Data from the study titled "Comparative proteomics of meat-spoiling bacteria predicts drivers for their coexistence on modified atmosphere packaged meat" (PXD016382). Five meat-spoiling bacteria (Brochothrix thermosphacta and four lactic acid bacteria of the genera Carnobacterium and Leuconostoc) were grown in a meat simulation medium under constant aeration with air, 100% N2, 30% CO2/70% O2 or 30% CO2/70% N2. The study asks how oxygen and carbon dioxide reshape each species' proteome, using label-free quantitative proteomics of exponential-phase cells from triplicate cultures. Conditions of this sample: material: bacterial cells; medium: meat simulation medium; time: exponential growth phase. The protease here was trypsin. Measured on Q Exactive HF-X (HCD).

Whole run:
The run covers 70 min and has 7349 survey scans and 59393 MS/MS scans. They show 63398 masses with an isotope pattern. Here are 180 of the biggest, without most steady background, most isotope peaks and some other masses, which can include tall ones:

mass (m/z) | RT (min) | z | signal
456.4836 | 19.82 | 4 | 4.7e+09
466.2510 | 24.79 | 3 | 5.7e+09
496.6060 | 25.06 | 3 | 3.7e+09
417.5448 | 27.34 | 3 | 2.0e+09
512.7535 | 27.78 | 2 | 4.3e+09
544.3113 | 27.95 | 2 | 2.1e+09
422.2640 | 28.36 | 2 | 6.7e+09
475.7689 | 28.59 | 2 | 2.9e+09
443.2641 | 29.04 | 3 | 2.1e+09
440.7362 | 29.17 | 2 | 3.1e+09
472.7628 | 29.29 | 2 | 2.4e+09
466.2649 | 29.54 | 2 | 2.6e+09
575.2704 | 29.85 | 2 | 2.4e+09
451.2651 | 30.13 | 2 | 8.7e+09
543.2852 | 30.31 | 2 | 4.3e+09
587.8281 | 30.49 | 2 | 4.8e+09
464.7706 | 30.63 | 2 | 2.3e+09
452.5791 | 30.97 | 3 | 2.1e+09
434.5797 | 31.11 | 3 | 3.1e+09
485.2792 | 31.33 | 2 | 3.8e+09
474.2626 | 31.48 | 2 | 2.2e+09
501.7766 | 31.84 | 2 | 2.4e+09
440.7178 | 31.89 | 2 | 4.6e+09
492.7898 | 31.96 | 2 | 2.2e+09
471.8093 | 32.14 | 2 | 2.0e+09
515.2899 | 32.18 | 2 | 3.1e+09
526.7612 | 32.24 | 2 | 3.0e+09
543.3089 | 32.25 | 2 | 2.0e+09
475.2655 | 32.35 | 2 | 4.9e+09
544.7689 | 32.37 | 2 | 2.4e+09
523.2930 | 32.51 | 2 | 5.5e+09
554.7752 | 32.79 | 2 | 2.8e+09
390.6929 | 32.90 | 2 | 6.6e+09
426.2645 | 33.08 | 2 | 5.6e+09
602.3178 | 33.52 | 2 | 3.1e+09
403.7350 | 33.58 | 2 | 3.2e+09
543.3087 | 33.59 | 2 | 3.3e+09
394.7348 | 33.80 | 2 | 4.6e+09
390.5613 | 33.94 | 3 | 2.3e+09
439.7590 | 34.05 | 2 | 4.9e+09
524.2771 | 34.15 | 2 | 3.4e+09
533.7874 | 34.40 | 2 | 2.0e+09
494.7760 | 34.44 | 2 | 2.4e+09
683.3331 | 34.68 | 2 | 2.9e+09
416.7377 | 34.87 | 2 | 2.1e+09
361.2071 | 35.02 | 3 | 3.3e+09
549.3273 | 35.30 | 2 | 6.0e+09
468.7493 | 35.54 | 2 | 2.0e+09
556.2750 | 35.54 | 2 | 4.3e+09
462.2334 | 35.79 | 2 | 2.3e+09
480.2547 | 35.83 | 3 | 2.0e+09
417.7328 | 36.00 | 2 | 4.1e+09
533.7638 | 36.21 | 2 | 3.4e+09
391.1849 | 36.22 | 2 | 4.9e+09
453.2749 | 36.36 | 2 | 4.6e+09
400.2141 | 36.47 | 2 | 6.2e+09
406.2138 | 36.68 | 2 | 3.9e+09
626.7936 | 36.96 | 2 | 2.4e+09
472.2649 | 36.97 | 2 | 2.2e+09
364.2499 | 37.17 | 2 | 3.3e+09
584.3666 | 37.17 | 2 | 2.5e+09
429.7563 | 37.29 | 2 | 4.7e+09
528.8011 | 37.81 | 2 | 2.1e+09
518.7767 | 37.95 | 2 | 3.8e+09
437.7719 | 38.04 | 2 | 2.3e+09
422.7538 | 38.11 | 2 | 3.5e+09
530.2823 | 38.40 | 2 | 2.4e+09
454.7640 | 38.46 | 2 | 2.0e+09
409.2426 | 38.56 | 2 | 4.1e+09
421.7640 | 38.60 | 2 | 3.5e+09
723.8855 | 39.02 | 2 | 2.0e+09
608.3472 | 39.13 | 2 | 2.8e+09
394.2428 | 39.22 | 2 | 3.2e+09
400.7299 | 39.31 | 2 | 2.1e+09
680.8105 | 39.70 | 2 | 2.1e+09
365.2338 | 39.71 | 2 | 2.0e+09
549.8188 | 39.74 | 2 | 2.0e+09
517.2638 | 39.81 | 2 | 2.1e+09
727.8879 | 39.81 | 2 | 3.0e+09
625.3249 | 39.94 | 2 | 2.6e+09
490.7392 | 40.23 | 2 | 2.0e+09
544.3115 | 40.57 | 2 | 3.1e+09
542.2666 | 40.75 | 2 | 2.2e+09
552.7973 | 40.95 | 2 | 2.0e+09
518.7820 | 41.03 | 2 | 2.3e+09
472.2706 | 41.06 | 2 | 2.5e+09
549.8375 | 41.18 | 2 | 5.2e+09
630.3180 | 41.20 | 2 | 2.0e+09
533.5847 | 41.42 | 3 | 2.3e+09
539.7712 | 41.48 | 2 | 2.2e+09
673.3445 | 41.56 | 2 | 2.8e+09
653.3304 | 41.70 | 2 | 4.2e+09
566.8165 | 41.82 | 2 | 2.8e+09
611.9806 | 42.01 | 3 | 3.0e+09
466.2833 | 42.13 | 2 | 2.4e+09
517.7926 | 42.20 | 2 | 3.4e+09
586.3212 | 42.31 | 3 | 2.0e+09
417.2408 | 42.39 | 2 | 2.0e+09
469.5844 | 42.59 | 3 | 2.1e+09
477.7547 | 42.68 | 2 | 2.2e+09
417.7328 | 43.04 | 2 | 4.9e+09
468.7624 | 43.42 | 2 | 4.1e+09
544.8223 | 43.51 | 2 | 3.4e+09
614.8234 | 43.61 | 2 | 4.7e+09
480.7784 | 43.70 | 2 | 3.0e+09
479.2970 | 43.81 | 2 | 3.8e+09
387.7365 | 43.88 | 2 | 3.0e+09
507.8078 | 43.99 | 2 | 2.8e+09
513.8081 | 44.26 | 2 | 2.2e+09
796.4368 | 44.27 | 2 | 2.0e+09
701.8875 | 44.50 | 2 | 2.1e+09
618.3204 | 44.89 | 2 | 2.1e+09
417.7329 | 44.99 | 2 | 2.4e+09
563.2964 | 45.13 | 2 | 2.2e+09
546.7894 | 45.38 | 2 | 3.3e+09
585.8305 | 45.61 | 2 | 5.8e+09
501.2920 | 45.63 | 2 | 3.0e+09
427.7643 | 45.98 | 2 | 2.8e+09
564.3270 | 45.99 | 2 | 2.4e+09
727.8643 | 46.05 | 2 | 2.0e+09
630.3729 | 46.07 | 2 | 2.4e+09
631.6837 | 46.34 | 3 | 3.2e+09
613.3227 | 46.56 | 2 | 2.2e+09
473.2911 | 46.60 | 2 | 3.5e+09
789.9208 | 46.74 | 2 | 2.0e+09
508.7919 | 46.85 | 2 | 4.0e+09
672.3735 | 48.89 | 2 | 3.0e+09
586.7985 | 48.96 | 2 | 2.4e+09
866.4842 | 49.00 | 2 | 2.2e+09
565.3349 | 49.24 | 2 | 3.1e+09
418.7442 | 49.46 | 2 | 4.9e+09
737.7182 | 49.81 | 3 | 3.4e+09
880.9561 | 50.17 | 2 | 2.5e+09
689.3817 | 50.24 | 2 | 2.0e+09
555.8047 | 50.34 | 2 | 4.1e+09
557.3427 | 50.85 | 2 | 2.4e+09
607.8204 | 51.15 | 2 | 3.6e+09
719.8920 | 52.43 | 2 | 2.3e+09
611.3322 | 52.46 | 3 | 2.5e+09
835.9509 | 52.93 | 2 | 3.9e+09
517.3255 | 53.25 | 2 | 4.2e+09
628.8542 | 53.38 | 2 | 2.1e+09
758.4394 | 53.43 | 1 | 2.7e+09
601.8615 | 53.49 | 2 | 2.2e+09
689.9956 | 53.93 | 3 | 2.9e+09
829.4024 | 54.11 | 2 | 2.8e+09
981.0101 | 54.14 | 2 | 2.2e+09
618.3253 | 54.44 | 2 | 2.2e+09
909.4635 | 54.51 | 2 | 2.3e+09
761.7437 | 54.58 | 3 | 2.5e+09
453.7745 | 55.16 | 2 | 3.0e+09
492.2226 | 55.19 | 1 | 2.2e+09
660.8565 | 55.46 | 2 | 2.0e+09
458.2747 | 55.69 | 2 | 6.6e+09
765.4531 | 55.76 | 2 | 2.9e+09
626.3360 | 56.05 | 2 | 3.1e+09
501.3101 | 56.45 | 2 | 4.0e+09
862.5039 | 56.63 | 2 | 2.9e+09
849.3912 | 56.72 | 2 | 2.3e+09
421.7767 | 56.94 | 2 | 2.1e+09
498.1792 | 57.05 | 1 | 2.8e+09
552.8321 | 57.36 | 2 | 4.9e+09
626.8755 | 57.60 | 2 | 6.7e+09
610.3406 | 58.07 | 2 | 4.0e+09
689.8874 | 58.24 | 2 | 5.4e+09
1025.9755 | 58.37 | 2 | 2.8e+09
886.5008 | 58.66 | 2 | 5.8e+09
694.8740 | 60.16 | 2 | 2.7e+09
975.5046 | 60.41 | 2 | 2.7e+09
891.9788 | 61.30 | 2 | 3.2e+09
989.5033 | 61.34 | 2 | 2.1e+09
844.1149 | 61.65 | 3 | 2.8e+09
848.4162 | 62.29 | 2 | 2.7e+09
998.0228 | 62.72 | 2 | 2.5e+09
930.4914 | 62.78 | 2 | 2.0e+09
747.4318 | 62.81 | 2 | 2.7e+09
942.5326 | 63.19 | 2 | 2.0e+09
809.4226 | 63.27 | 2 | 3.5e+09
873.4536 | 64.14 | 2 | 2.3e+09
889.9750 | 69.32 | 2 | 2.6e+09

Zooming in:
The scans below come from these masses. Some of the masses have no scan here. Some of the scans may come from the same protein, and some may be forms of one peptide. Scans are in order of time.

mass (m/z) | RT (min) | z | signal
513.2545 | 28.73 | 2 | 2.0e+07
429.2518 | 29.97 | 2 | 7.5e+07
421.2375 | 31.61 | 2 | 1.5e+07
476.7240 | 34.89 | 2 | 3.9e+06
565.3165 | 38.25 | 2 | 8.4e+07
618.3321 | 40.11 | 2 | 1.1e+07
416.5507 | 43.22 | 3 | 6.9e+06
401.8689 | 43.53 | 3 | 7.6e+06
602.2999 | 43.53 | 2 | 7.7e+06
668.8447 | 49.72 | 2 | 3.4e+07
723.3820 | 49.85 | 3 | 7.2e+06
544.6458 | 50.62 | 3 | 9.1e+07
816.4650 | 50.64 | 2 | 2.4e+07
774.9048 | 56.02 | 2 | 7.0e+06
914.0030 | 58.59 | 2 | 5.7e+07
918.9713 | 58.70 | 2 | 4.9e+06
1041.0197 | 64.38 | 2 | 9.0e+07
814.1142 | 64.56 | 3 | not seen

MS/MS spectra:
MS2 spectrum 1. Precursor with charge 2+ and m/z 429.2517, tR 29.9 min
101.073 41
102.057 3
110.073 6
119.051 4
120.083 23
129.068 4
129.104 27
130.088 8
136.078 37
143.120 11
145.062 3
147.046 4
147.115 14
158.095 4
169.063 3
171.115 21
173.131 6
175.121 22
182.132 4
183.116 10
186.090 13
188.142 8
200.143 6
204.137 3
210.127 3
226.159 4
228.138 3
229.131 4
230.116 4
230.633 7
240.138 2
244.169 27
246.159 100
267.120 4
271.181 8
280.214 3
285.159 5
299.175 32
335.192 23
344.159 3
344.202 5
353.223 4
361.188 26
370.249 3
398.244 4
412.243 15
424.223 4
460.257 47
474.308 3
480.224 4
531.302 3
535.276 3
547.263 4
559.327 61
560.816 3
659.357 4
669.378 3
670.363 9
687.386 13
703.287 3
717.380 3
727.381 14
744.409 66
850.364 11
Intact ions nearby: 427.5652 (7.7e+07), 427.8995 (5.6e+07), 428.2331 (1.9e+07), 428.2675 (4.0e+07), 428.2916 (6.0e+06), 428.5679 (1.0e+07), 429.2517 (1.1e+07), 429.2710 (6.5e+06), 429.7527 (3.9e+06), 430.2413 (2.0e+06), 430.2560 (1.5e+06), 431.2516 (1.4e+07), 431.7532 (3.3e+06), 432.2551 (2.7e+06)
Fragment ions: 175.121 y1 +R; 246.159 y2 +A; 361.188 y3 +D; 460.257 y4 +V; 230.633 y4 2+; 559.327 y5 +V; 687.386 y6 +Q; 744.409 y7 +G; 171.115 b2 +LG; 299.175 b3 +Q; 398.244 b4 +V; 158.095 y1-NH3; 229.131 y2-NH3; 344.159 y3-NH3; 669.378 y6-H2O; 670.363 y6-NH3; 335.192 y6-H2O 2+; 727.381 y7-NH3; 143.120 a2; 271.181 a3; 370.249 a4; 186.090 internal-GQ; 200.143 internal-QV-CO; 228.138 internal-QV; 285.159 internal-GQV; 101.073 immonium Q
Match: LGQVVDAR
Reliability: near certain

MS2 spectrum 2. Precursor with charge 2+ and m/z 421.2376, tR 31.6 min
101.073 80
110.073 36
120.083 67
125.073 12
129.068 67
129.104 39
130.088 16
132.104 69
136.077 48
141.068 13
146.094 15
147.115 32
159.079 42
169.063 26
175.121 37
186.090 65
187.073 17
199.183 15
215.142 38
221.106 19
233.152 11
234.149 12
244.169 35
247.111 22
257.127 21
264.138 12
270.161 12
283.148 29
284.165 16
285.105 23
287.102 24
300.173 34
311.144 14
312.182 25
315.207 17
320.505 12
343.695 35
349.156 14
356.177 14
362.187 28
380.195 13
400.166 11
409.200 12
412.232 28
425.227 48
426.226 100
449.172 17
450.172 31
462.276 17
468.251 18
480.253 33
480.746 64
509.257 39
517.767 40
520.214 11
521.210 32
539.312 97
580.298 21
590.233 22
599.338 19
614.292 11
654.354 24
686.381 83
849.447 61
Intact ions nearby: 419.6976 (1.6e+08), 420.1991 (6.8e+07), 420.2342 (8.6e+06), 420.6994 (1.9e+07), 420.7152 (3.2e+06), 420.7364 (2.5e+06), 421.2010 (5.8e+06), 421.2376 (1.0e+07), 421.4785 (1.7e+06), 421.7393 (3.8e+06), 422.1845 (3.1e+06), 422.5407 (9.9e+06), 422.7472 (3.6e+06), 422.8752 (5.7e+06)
Fragment ions: 147.115 y1 +K; 244.169 y2 +P; 315.207 y3 +A; 462.276 y4 +F; 599.338 y5 +H; 300.173 y5 2+; 380.195 b3 +EIH; 264.138 b4 2+ +F; 129.104 y1-H2O; 130.088 y1-NH3; 362.187 b3-H2O; 509.257 b4-H2O; 580.298 b5-H2O; 215.142 a2; 412.232 parent-H2O 2+; 356.177 internal-HFA; 110.073 immonium H; 120.083 immonium F
Match: EIHFAPK
Reliability: near certain

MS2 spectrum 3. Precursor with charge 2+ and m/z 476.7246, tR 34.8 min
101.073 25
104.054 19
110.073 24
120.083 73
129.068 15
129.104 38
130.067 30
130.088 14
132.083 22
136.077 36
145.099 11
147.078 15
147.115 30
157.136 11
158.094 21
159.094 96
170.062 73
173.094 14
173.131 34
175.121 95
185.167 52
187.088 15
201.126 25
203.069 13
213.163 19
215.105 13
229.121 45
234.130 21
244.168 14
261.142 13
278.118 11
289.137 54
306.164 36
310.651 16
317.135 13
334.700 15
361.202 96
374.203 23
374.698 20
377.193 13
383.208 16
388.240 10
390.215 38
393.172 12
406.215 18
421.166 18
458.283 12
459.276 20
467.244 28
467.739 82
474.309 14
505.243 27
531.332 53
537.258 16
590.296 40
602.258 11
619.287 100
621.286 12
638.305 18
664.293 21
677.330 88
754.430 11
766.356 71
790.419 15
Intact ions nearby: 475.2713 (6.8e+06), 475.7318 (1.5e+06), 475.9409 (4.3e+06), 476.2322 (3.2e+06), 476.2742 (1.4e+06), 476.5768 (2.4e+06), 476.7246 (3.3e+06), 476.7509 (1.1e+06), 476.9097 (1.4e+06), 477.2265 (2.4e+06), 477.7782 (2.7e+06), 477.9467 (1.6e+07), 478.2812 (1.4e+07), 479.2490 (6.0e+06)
Fragment ions: 175.121 y1 +R; 390.215 y3 +SQ; 505.243 y4 +D; 619.287 y5 +N; 766.356 y6 +F; 158.094 y1-NH3; 602.258 y5-NH3; 306.164 a2; 101.073 immonium Q; 120.083 immonium F; 159.094 immonium W
Match: WFNDSQR
Reliability: near certain
Likely also present: KYNMTLSDSNVR [z=3] - 406.215 b3; 537.258 b4; 590.296 y5; 638.305 b5; 677.330 y6; 790.419 y7

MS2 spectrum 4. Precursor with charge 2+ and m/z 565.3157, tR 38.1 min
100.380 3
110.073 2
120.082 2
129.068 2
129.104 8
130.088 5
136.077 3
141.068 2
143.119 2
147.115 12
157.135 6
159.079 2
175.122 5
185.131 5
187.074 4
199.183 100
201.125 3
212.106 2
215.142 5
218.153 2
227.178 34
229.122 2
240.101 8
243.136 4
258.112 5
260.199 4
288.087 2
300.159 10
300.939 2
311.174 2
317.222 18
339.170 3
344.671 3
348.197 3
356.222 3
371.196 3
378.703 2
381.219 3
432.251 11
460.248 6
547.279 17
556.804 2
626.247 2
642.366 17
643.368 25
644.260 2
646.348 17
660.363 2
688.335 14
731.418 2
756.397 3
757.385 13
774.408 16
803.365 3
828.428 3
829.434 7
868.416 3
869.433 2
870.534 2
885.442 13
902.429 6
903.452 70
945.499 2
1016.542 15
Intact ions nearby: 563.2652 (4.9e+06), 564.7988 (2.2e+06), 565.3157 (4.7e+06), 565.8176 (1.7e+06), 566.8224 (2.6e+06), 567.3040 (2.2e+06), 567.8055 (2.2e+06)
Fragment ions: 147.115 y1 +K; 260.199 y2 +I; 317.222 y3 +G; 432.251 y4 +D; 547.279 y5 +D; 646.348 y6 +V; 774.408 y7 +Q; 903.452 y8 +E; 1016.542 y9 +I; 227.178 b2 +II; 356.222 b3 +E; 129.104 y1-H2O; 130.088 y1-NH3; 756.397 y7-H2O; 757.385 y7-NH3; 378.703 y7-H2O 2+; 885.442 y8-H2O; 199.183 a2; 556.804 parent-NH3 2+; 215.142 internal-IE-CO; 240.101 internal-EQ-H2O; 243.136 internal-IE; 258.112 internal-EQ; 288.087 internal-DDG
Match: IIEQVDDGIK
Reliability: near certain
Likely also present: ADLADPEQIR [z=2] - 175.122 y1; 187.074 b2; 300.159 b3; 371.196 b4; 642.366 y5; 828.428 y7

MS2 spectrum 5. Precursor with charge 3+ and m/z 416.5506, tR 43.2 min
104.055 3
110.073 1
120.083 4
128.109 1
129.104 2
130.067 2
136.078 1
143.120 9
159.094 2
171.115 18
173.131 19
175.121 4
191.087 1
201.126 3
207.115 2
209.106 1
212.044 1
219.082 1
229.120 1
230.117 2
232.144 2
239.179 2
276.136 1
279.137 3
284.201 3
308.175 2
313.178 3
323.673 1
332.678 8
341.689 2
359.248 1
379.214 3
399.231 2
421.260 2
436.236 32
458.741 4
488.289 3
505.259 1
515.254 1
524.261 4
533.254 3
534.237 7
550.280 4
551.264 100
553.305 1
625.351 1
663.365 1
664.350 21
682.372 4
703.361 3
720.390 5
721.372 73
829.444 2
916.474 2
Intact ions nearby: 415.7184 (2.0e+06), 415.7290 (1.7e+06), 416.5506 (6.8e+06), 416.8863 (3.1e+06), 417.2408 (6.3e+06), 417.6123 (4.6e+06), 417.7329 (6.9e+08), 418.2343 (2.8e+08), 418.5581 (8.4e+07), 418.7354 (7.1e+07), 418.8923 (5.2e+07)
Fragment ions: 175.121 y1 +R; 359.248 y3 +IA; 488.289 y4 +E; 625.351 y5 +H; 313.178 y5 2+; 682.372 y6 +G; 341.689 y6 2+; 829.444 y7 +F; 916.474 y8 +S; 458.741 y8 2+; 524.261 y9 2+ +M; 201.126 b2 +SI; 515.254 y9-H2O 2+; 173.131 a2; 104.055 immonium M; 110.073 immonium H; 120.083 immonium F
Match: SIMSFGHEIAR
Reliability: near certain
Likely also present: IGINGFGR [z=2] - 171.115 b2; 232.144 y2; 284.201 b3; 379.214 y3; 436.236 y4; 550.280 y5; 663.365 y6; 720.390 y7

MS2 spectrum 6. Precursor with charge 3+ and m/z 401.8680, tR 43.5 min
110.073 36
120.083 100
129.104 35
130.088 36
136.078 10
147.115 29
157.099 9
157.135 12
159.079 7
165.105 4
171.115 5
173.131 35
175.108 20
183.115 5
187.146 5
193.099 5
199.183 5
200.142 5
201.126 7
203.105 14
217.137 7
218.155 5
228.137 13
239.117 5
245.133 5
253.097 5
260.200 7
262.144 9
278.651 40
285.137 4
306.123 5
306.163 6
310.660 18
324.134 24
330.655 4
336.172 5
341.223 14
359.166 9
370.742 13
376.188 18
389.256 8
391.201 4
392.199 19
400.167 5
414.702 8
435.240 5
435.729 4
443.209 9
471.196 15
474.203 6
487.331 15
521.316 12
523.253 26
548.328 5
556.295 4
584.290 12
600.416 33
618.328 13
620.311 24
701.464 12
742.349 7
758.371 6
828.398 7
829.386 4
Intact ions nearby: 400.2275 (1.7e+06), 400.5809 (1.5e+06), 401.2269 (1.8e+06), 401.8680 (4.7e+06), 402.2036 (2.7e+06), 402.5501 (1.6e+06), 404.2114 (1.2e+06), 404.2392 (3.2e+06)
Fragment ions: 147.115 y1 +K; 262.144 y2 +D; 376.188 y3 +N; 523.253 y4 +F; 620.311 y5 +P; 310.660 y5 2+; 324.134 b3 +ADH; 584.290 b5 +FL; 129.104 y1-H2O; 130.088 y1-NH3; 306.123 b3-H2O; 159.079 a2; 556.295 a5; 217.137 internal-PF-CO; 245.133 internal-PF; 253.097 internal-DH; 285.137 internal-HF; 400.167 internal-DHF; 474.203 internal-PFND; 110.073 immonium H; 120.083 immonium F
Match: ADHFLPFNDK
Reliability: near certain

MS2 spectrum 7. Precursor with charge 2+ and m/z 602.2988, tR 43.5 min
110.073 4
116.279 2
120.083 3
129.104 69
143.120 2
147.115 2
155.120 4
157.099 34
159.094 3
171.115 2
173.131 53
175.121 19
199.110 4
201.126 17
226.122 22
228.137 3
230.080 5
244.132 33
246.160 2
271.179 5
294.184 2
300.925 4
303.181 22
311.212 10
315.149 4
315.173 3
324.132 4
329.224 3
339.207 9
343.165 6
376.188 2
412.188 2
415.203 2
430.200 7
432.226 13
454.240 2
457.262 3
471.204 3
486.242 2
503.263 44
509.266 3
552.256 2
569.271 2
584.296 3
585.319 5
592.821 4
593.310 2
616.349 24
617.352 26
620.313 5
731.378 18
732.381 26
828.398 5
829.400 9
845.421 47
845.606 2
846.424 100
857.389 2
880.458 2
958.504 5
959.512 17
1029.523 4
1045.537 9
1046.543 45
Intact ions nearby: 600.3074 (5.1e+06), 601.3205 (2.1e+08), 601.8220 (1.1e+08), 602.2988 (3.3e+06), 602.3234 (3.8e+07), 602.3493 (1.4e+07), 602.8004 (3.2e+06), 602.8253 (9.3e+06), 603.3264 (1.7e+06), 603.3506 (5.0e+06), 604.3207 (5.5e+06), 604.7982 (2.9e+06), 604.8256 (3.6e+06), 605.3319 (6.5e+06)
Same neutral mass as scan 6, at another charge and at about the same time. Shared peaks include scan 6's b3, b5, y1, y3 and y5.
Fragment ions: 147.115 y1 +K; 376.188 y3 +ND; 620.313 y5 +PF; 880.458 y7 +FL; 509.266 y8 2+ +H; 324.132 b3 +ADH; 471.204 b4 +F; 584.296 b5 +L; 828.398 b7 +PF; 129.104 y1-H2O; 244.132 y2-H2O; 432.226 y7-NH3 2+; 110.073 immonium H; 120.083 immonium F
Match: ADHFLPFNDK
Reliability: very likely
Likely also present: GVSINDIAEGAR [z=2] - 157.099 b2; 175.121 y1; 246.160 y2; 303.181 y3; 503.263 y5; 616.349 y6; 731.378 y7; 845.421 y8; 958.504 y9; 1045.537 y10

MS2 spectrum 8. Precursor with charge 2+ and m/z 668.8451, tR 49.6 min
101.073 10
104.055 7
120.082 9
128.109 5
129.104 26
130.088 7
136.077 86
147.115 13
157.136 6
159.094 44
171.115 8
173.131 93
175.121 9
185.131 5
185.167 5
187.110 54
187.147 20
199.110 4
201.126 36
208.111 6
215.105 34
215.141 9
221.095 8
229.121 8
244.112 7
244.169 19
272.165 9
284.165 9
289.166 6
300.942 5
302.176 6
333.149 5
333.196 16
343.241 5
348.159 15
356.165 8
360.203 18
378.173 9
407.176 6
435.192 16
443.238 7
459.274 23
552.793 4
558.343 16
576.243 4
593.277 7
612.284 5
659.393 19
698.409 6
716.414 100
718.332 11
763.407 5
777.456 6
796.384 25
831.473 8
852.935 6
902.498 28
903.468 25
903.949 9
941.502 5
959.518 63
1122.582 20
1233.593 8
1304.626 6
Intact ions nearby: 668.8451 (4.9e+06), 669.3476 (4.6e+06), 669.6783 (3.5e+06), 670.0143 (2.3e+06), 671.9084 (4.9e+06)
Fragment ions: 175.121 y1 +R; 289.166 y2 +N; 360.203 y3 +A; 459.274 y4 +V; 558.343 y5 +V; 659.393 y6 +T; 716.414 y7 +G; 902.498 y8 +W; 959.518 y9 +G; 1122.582 y10 +Y; 215.105 b2 +DV; 378.173 b3 +Y; 435.192 b4 +G; 698.409 y7-H2O; 443.238 y8-NH3 2+; 941.502 y9-H2O; 552.793 y10-H2O 2+; 187.110 a2; 171.115 internal-VA; 173.131 internal-TV-CO; 201.126 internal-TV; 221.095 internal-YG; 244.112 internal-GW; 407.176 internal-YGW; 136.077 immonium Y; 159.094 immonium W
Match: DVYGWGTVVANR
Reliability: near certain

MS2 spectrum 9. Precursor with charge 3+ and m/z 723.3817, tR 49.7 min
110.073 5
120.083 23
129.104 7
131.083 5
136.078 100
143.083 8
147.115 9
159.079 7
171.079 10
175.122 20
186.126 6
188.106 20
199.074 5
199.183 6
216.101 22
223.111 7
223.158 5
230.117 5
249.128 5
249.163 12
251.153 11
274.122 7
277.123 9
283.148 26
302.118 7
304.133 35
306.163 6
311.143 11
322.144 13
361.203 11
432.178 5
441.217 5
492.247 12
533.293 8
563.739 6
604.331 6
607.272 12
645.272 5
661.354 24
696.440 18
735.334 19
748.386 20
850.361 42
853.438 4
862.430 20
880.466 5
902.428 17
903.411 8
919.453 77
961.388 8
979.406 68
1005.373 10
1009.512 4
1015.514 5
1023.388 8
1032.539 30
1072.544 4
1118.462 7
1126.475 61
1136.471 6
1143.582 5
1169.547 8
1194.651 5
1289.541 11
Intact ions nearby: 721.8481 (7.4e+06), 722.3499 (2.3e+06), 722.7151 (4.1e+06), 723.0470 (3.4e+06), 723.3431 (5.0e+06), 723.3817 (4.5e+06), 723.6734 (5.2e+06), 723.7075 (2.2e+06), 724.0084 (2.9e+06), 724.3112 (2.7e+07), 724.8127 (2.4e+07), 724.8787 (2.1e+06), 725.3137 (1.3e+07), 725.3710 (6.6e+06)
Fragment ions: no ion series assigned
Match: no confident match

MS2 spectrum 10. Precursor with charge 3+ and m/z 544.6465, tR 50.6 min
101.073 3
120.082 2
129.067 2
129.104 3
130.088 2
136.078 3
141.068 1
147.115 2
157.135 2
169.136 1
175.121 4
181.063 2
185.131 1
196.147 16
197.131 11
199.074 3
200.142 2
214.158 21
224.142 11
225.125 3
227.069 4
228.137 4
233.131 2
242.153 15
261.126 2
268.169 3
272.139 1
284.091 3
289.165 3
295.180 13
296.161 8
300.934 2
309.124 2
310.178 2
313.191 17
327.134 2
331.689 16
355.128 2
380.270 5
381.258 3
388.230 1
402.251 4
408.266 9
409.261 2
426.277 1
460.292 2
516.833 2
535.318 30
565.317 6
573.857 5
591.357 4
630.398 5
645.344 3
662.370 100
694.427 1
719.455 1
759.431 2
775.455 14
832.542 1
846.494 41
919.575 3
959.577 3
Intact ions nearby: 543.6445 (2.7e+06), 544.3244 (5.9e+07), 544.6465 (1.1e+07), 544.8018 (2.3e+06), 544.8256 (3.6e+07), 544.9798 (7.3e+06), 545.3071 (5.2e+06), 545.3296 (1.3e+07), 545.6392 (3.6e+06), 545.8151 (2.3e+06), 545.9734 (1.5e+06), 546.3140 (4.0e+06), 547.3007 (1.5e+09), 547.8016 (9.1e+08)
Fragment ions: 147.115 y1 +K; 310.178 y2 +Y; 591.357 y5 +PLA; 719.455 y6 +K; 832.542 y7 +L; 919.575 y8 +S; 460.292 y8 2+; 516.833 y9 2+ +L; 573.857 y10 2+ +N; 630.398 y11 2+ +L; 694.427 y13 2+ +GA; 129.104 y1-H2O; 130.088 y1-NH3; 227.069 b2-H2O; 284.091 b3-H2O; 355.128 b4-H2O; 136.078 immonium Y
Match: EDGALNLSLKPLAYK
Reliability: very likely
Likely also present: QLALPYINR [z=2] - 175.121 y1; 242.153 b2; 289.165 y2; 313.191 b3; 402.251 y3; 426.277 b4; 565.317 y4; 662.370 y5; 775.455 y6; 846.494 y7; 959.577 y8

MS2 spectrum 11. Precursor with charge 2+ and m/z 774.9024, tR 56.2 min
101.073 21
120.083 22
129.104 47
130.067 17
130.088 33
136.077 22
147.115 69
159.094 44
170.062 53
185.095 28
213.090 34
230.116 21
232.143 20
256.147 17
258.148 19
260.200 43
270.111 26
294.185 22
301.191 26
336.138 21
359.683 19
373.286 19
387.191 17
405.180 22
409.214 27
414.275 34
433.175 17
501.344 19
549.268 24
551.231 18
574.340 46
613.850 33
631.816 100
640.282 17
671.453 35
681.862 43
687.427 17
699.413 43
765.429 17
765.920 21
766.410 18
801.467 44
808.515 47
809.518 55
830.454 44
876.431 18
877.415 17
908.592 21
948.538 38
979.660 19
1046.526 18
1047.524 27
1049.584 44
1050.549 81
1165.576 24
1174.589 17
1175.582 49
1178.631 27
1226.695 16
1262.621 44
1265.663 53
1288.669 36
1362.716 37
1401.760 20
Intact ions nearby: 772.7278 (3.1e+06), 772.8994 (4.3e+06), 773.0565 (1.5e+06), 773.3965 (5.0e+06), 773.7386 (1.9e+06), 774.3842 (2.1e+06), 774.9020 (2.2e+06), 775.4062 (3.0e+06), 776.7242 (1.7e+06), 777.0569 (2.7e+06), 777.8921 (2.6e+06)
Fragment ions: 232.143 y2 +GR; 574.340 y5 +TQL; 687.427 y6 +I; 801.467 y7 +N; 948.538 y8 +F; 1049.584 y9 +T; 1178.631 y10 +E; 1265.663 y11 +S; 1362.716 y12 +P; 681.862 y12 2+; 256.147 a2; 101.073 immonium Q; 120.083 immonium F; 159.094 immonium W
Match: WPSETFNITQLGR
Reliability: near certain

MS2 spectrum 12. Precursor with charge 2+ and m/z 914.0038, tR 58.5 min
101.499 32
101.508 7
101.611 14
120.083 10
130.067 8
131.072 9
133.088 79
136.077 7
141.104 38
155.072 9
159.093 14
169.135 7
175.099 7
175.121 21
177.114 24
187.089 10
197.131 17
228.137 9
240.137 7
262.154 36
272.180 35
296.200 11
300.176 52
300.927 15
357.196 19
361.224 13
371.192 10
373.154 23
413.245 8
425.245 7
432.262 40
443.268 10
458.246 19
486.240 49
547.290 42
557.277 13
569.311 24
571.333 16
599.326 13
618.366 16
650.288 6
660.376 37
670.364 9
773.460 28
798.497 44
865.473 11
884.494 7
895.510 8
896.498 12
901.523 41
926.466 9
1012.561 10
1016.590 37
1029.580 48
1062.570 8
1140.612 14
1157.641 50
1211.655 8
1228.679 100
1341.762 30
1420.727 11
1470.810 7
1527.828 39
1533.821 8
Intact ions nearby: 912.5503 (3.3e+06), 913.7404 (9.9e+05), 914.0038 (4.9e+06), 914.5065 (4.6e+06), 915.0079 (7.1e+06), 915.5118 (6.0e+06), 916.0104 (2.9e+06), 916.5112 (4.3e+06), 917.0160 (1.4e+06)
Fragment ions: 175.121 y1 +R; 262.154 y2 +S; 361.224 y3 +V; 432.262 y4 +A; 547.290 y5 +D; 660.376 y6 +I; 773.460 y7 +I; 901.523 y8 +Q; 1029.580 y9 +Q; 1157.641 y10 +Q; 1228.679 y11 +A; 1341.762 y12 +I; 1470.810 y13 +E; 1527.828 y14 +G; 300.176 b2 +LW; 357.196 b3 +G; 486.240 b4 +E; 599.326 b5 +I; 670.364 b6 +A; 884.494 y8-NH3; 1012.561 y9-NH3; 1140.612 y10-NH3; 1211.655 y11-NH3; 272.180 a2; 458.246 a4; 571.333 a5; 373.154 internal-WGE; 413.245 internal-IIDA; 159.093 immonium W
Match: LWGEIAQQQIIDAVSR
Reliability: near certain

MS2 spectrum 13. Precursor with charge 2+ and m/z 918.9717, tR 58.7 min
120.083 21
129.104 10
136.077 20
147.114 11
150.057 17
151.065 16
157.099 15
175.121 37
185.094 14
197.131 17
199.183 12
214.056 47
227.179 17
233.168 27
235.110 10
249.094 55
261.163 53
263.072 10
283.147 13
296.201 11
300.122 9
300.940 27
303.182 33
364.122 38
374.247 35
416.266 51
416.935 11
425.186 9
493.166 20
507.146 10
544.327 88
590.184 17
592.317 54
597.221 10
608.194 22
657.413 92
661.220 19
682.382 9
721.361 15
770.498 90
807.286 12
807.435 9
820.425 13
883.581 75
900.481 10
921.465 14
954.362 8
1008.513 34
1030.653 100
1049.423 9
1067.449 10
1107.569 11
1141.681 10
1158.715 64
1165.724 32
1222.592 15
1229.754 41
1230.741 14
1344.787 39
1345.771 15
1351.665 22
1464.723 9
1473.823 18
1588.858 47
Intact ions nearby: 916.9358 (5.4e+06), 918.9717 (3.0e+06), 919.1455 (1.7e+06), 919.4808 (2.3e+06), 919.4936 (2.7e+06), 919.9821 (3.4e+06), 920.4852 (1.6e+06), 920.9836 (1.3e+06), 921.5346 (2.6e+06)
Fragment ions: 175.121 y1 +R; 303.182 y2 +Q; 416.266 y3 +L; 544.327 y4 +Q; 657.413 y5 +L; 770.498 y6 +L; 883.581 y7 +L; 1030.653 y8 +F; 1158.715 y9 +Q; 1229.754 y10 +A; 1344.787 y11 +D; 1473.823 y12 +E; 1588.858 y13 +D; 249.094 b2 +TM[Oxidation]; 364.122 b3 +D; 493.166 b4 +E; 608.194 b5 +D; 807.286 b7 +AQ; 954.362 b8 +F; 1067.449 b9 +L; 1141.681 y9-NH3; 185.094 b2-CH4SO; 300.122 b3-CH4SO; 590.184 b5-H2O; 661.220 b6-H2O; 199.183 internal-LL-CO; 227.179 internal-LL; 233.168 internal-FL-CO; 261.163 internal-FL; 263.072 internal-M[Oxidation]D; 374.247 internal-FLL; 507.146 internal-M[Oxidation]DED; 120.083 immonium F
Match: TM[Oxidation]DEDAQFLLLQLQR
Reliability: near certain

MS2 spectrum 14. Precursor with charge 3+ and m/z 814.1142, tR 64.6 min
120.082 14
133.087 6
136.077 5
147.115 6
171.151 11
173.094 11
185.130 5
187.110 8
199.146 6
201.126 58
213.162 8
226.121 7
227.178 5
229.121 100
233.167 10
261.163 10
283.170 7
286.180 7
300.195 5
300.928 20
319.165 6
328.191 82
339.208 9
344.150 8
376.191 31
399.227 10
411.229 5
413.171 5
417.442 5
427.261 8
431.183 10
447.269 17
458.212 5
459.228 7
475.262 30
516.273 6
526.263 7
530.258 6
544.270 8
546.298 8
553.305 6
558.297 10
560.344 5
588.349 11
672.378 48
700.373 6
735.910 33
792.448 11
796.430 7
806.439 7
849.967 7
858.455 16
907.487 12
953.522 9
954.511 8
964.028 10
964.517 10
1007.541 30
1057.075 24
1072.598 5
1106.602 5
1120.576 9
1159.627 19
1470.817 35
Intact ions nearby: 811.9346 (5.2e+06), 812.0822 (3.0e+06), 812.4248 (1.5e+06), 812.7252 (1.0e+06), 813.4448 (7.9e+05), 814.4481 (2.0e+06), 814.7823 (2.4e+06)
Fragment ions: 147.115 y1 +K; 319.165 y3 +GD; 672.378 y6 +PQK; 858.455 y7 +W; 1072.598 y9 +TL; 1159.627 y10 +S; 1470.817 y13 +PTI; 735.910 y13 2+; 792.448 y14 2+ +L; 849.967 y15 2+ +D; 907.487 y16 2+ +D; 964.028 y17 2+ +L; 1007.541 y18 2+ +S; 1057.075 y19 2+ +V; 1106.602 y20 2+ +V; 229.121 b2 +DL; 328.191 b3 +V; 427.261 b4 +V; 558.297 y5-NH3; 954.511 y8-NH3; 201.126 a2; 300.195 a3; 171.151 internal-VV-CO; 187.110 internal-VS; 199.146 internal-VV; 213.162 internal-LV; 226.121 internal-PQ; 286.180 internal-VVS; 344.150 internal-LDD; 399.227 internal-PTIS; 431.183 internal-SLDD
Match: DLVVSLDDLPTISTLWPQKGDK
Reliability: near certain

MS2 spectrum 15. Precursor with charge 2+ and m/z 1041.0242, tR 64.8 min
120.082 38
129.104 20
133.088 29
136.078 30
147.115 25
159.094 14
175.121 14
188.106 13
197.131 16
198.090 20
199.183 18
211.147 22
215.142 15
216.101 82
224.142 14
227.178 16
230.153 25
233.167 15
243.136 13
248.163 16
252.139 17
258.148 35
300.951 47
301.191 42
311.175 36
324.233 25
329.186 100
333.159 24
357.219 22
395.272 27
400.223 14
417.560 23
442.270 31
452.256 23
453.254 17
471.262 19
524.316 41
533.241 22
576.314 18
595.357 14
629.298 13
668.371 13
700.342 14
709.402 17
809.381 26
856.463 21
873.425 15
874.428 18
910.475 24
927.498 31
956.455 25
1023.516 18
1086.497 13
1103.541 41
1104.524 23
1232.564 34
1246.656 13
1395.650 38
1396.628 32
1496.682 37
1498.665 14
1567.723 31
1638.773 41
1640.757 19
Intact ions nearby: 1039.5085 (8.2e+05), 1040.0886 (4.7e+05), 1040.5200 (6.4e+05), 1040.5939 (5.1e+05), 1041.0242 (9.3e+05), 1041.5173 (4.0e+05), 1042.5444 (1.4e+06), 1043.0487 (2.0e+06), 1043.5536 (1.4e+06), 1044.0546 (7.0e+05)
Fragment ions: no ion series assigned
Match: no peptide assigned

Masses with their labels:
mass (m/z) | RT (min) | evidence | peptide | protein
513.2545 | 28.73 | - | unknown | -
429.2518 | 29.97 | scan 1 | LGQVVDAR | RNA-binding protein (A0A9Q3SY95)
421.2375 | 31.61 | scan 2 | EIHFAPK | Glycosyltransferase (A0A9Q3SYD4)
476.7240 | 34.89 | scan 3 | WFNDSQR | Glycosyltransferase (A0A9Q3SYD4)
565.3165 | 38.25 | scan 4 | IIEQVDDGIK | RNA-binding protein (A0A9Q3SY95)
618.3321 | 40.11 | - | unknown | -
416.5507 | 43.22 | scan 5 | SIMSFGHEIAR | Glycosyltransferase (A0A9Q3SYD4)
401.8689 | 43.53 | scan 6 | ADHFLPFNDK | RNA-binding protein (A0A9Q3SY95)
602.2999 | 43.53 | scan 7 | ADHFLPFNDK | RNA-binding protein (A0A9Q3SY95)
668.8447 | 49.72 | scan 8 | DVYGWGTVVANR | RNA-binding protein (A0A9Q3SY95)
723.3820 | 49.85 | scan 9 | unknown | -
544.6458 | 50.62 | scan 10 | EDGALNLSLKPLAYK | RNA-binding protein (A0A9Q3SY95)
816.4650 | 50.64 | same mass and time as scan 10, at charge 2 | EDGALNLSLKPLAYK | RNA-binding protein (A0A9Q3SY95)
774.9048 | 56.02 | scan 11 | WPSETFNITQLGR | Glycosyltransferase (A0A9Q3SYD4)
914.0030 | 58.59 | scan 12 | LWGEIAQQQIIDAVSR | RNA-binding protein (A0A9Q3SY95)
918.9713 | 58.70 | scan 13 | TM[Oxidation]DEDAQFLLLQLQR | RNA-binding protein (A0A9Q3SY95)
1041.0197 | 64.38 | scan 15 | unknown | -
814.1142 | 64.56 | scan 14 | DLVVSLDDLPTISTLWPQKGDK | RNA-binding protein (A0A9Q3SY95)

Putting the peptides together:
- Scans 1, 4, 6, 7, 8, 10, 12, 13 and 14: 8 peptides of RNA-binding protein (KIJ12_07840, A0A9Q3SY95). These scans cover residues 72-83, 98-119, 132-147, 193-200, 206-235, 237-246 and 275-284 of its 288 residues.
- Scans 2, 3, 5 and 11: 4 peptides of Glycosyltransferase (KIJ12_04120, A0A9Q3SYD4). These scans cover residues 104-114, 117-123 and 207-226 of its 286 residues.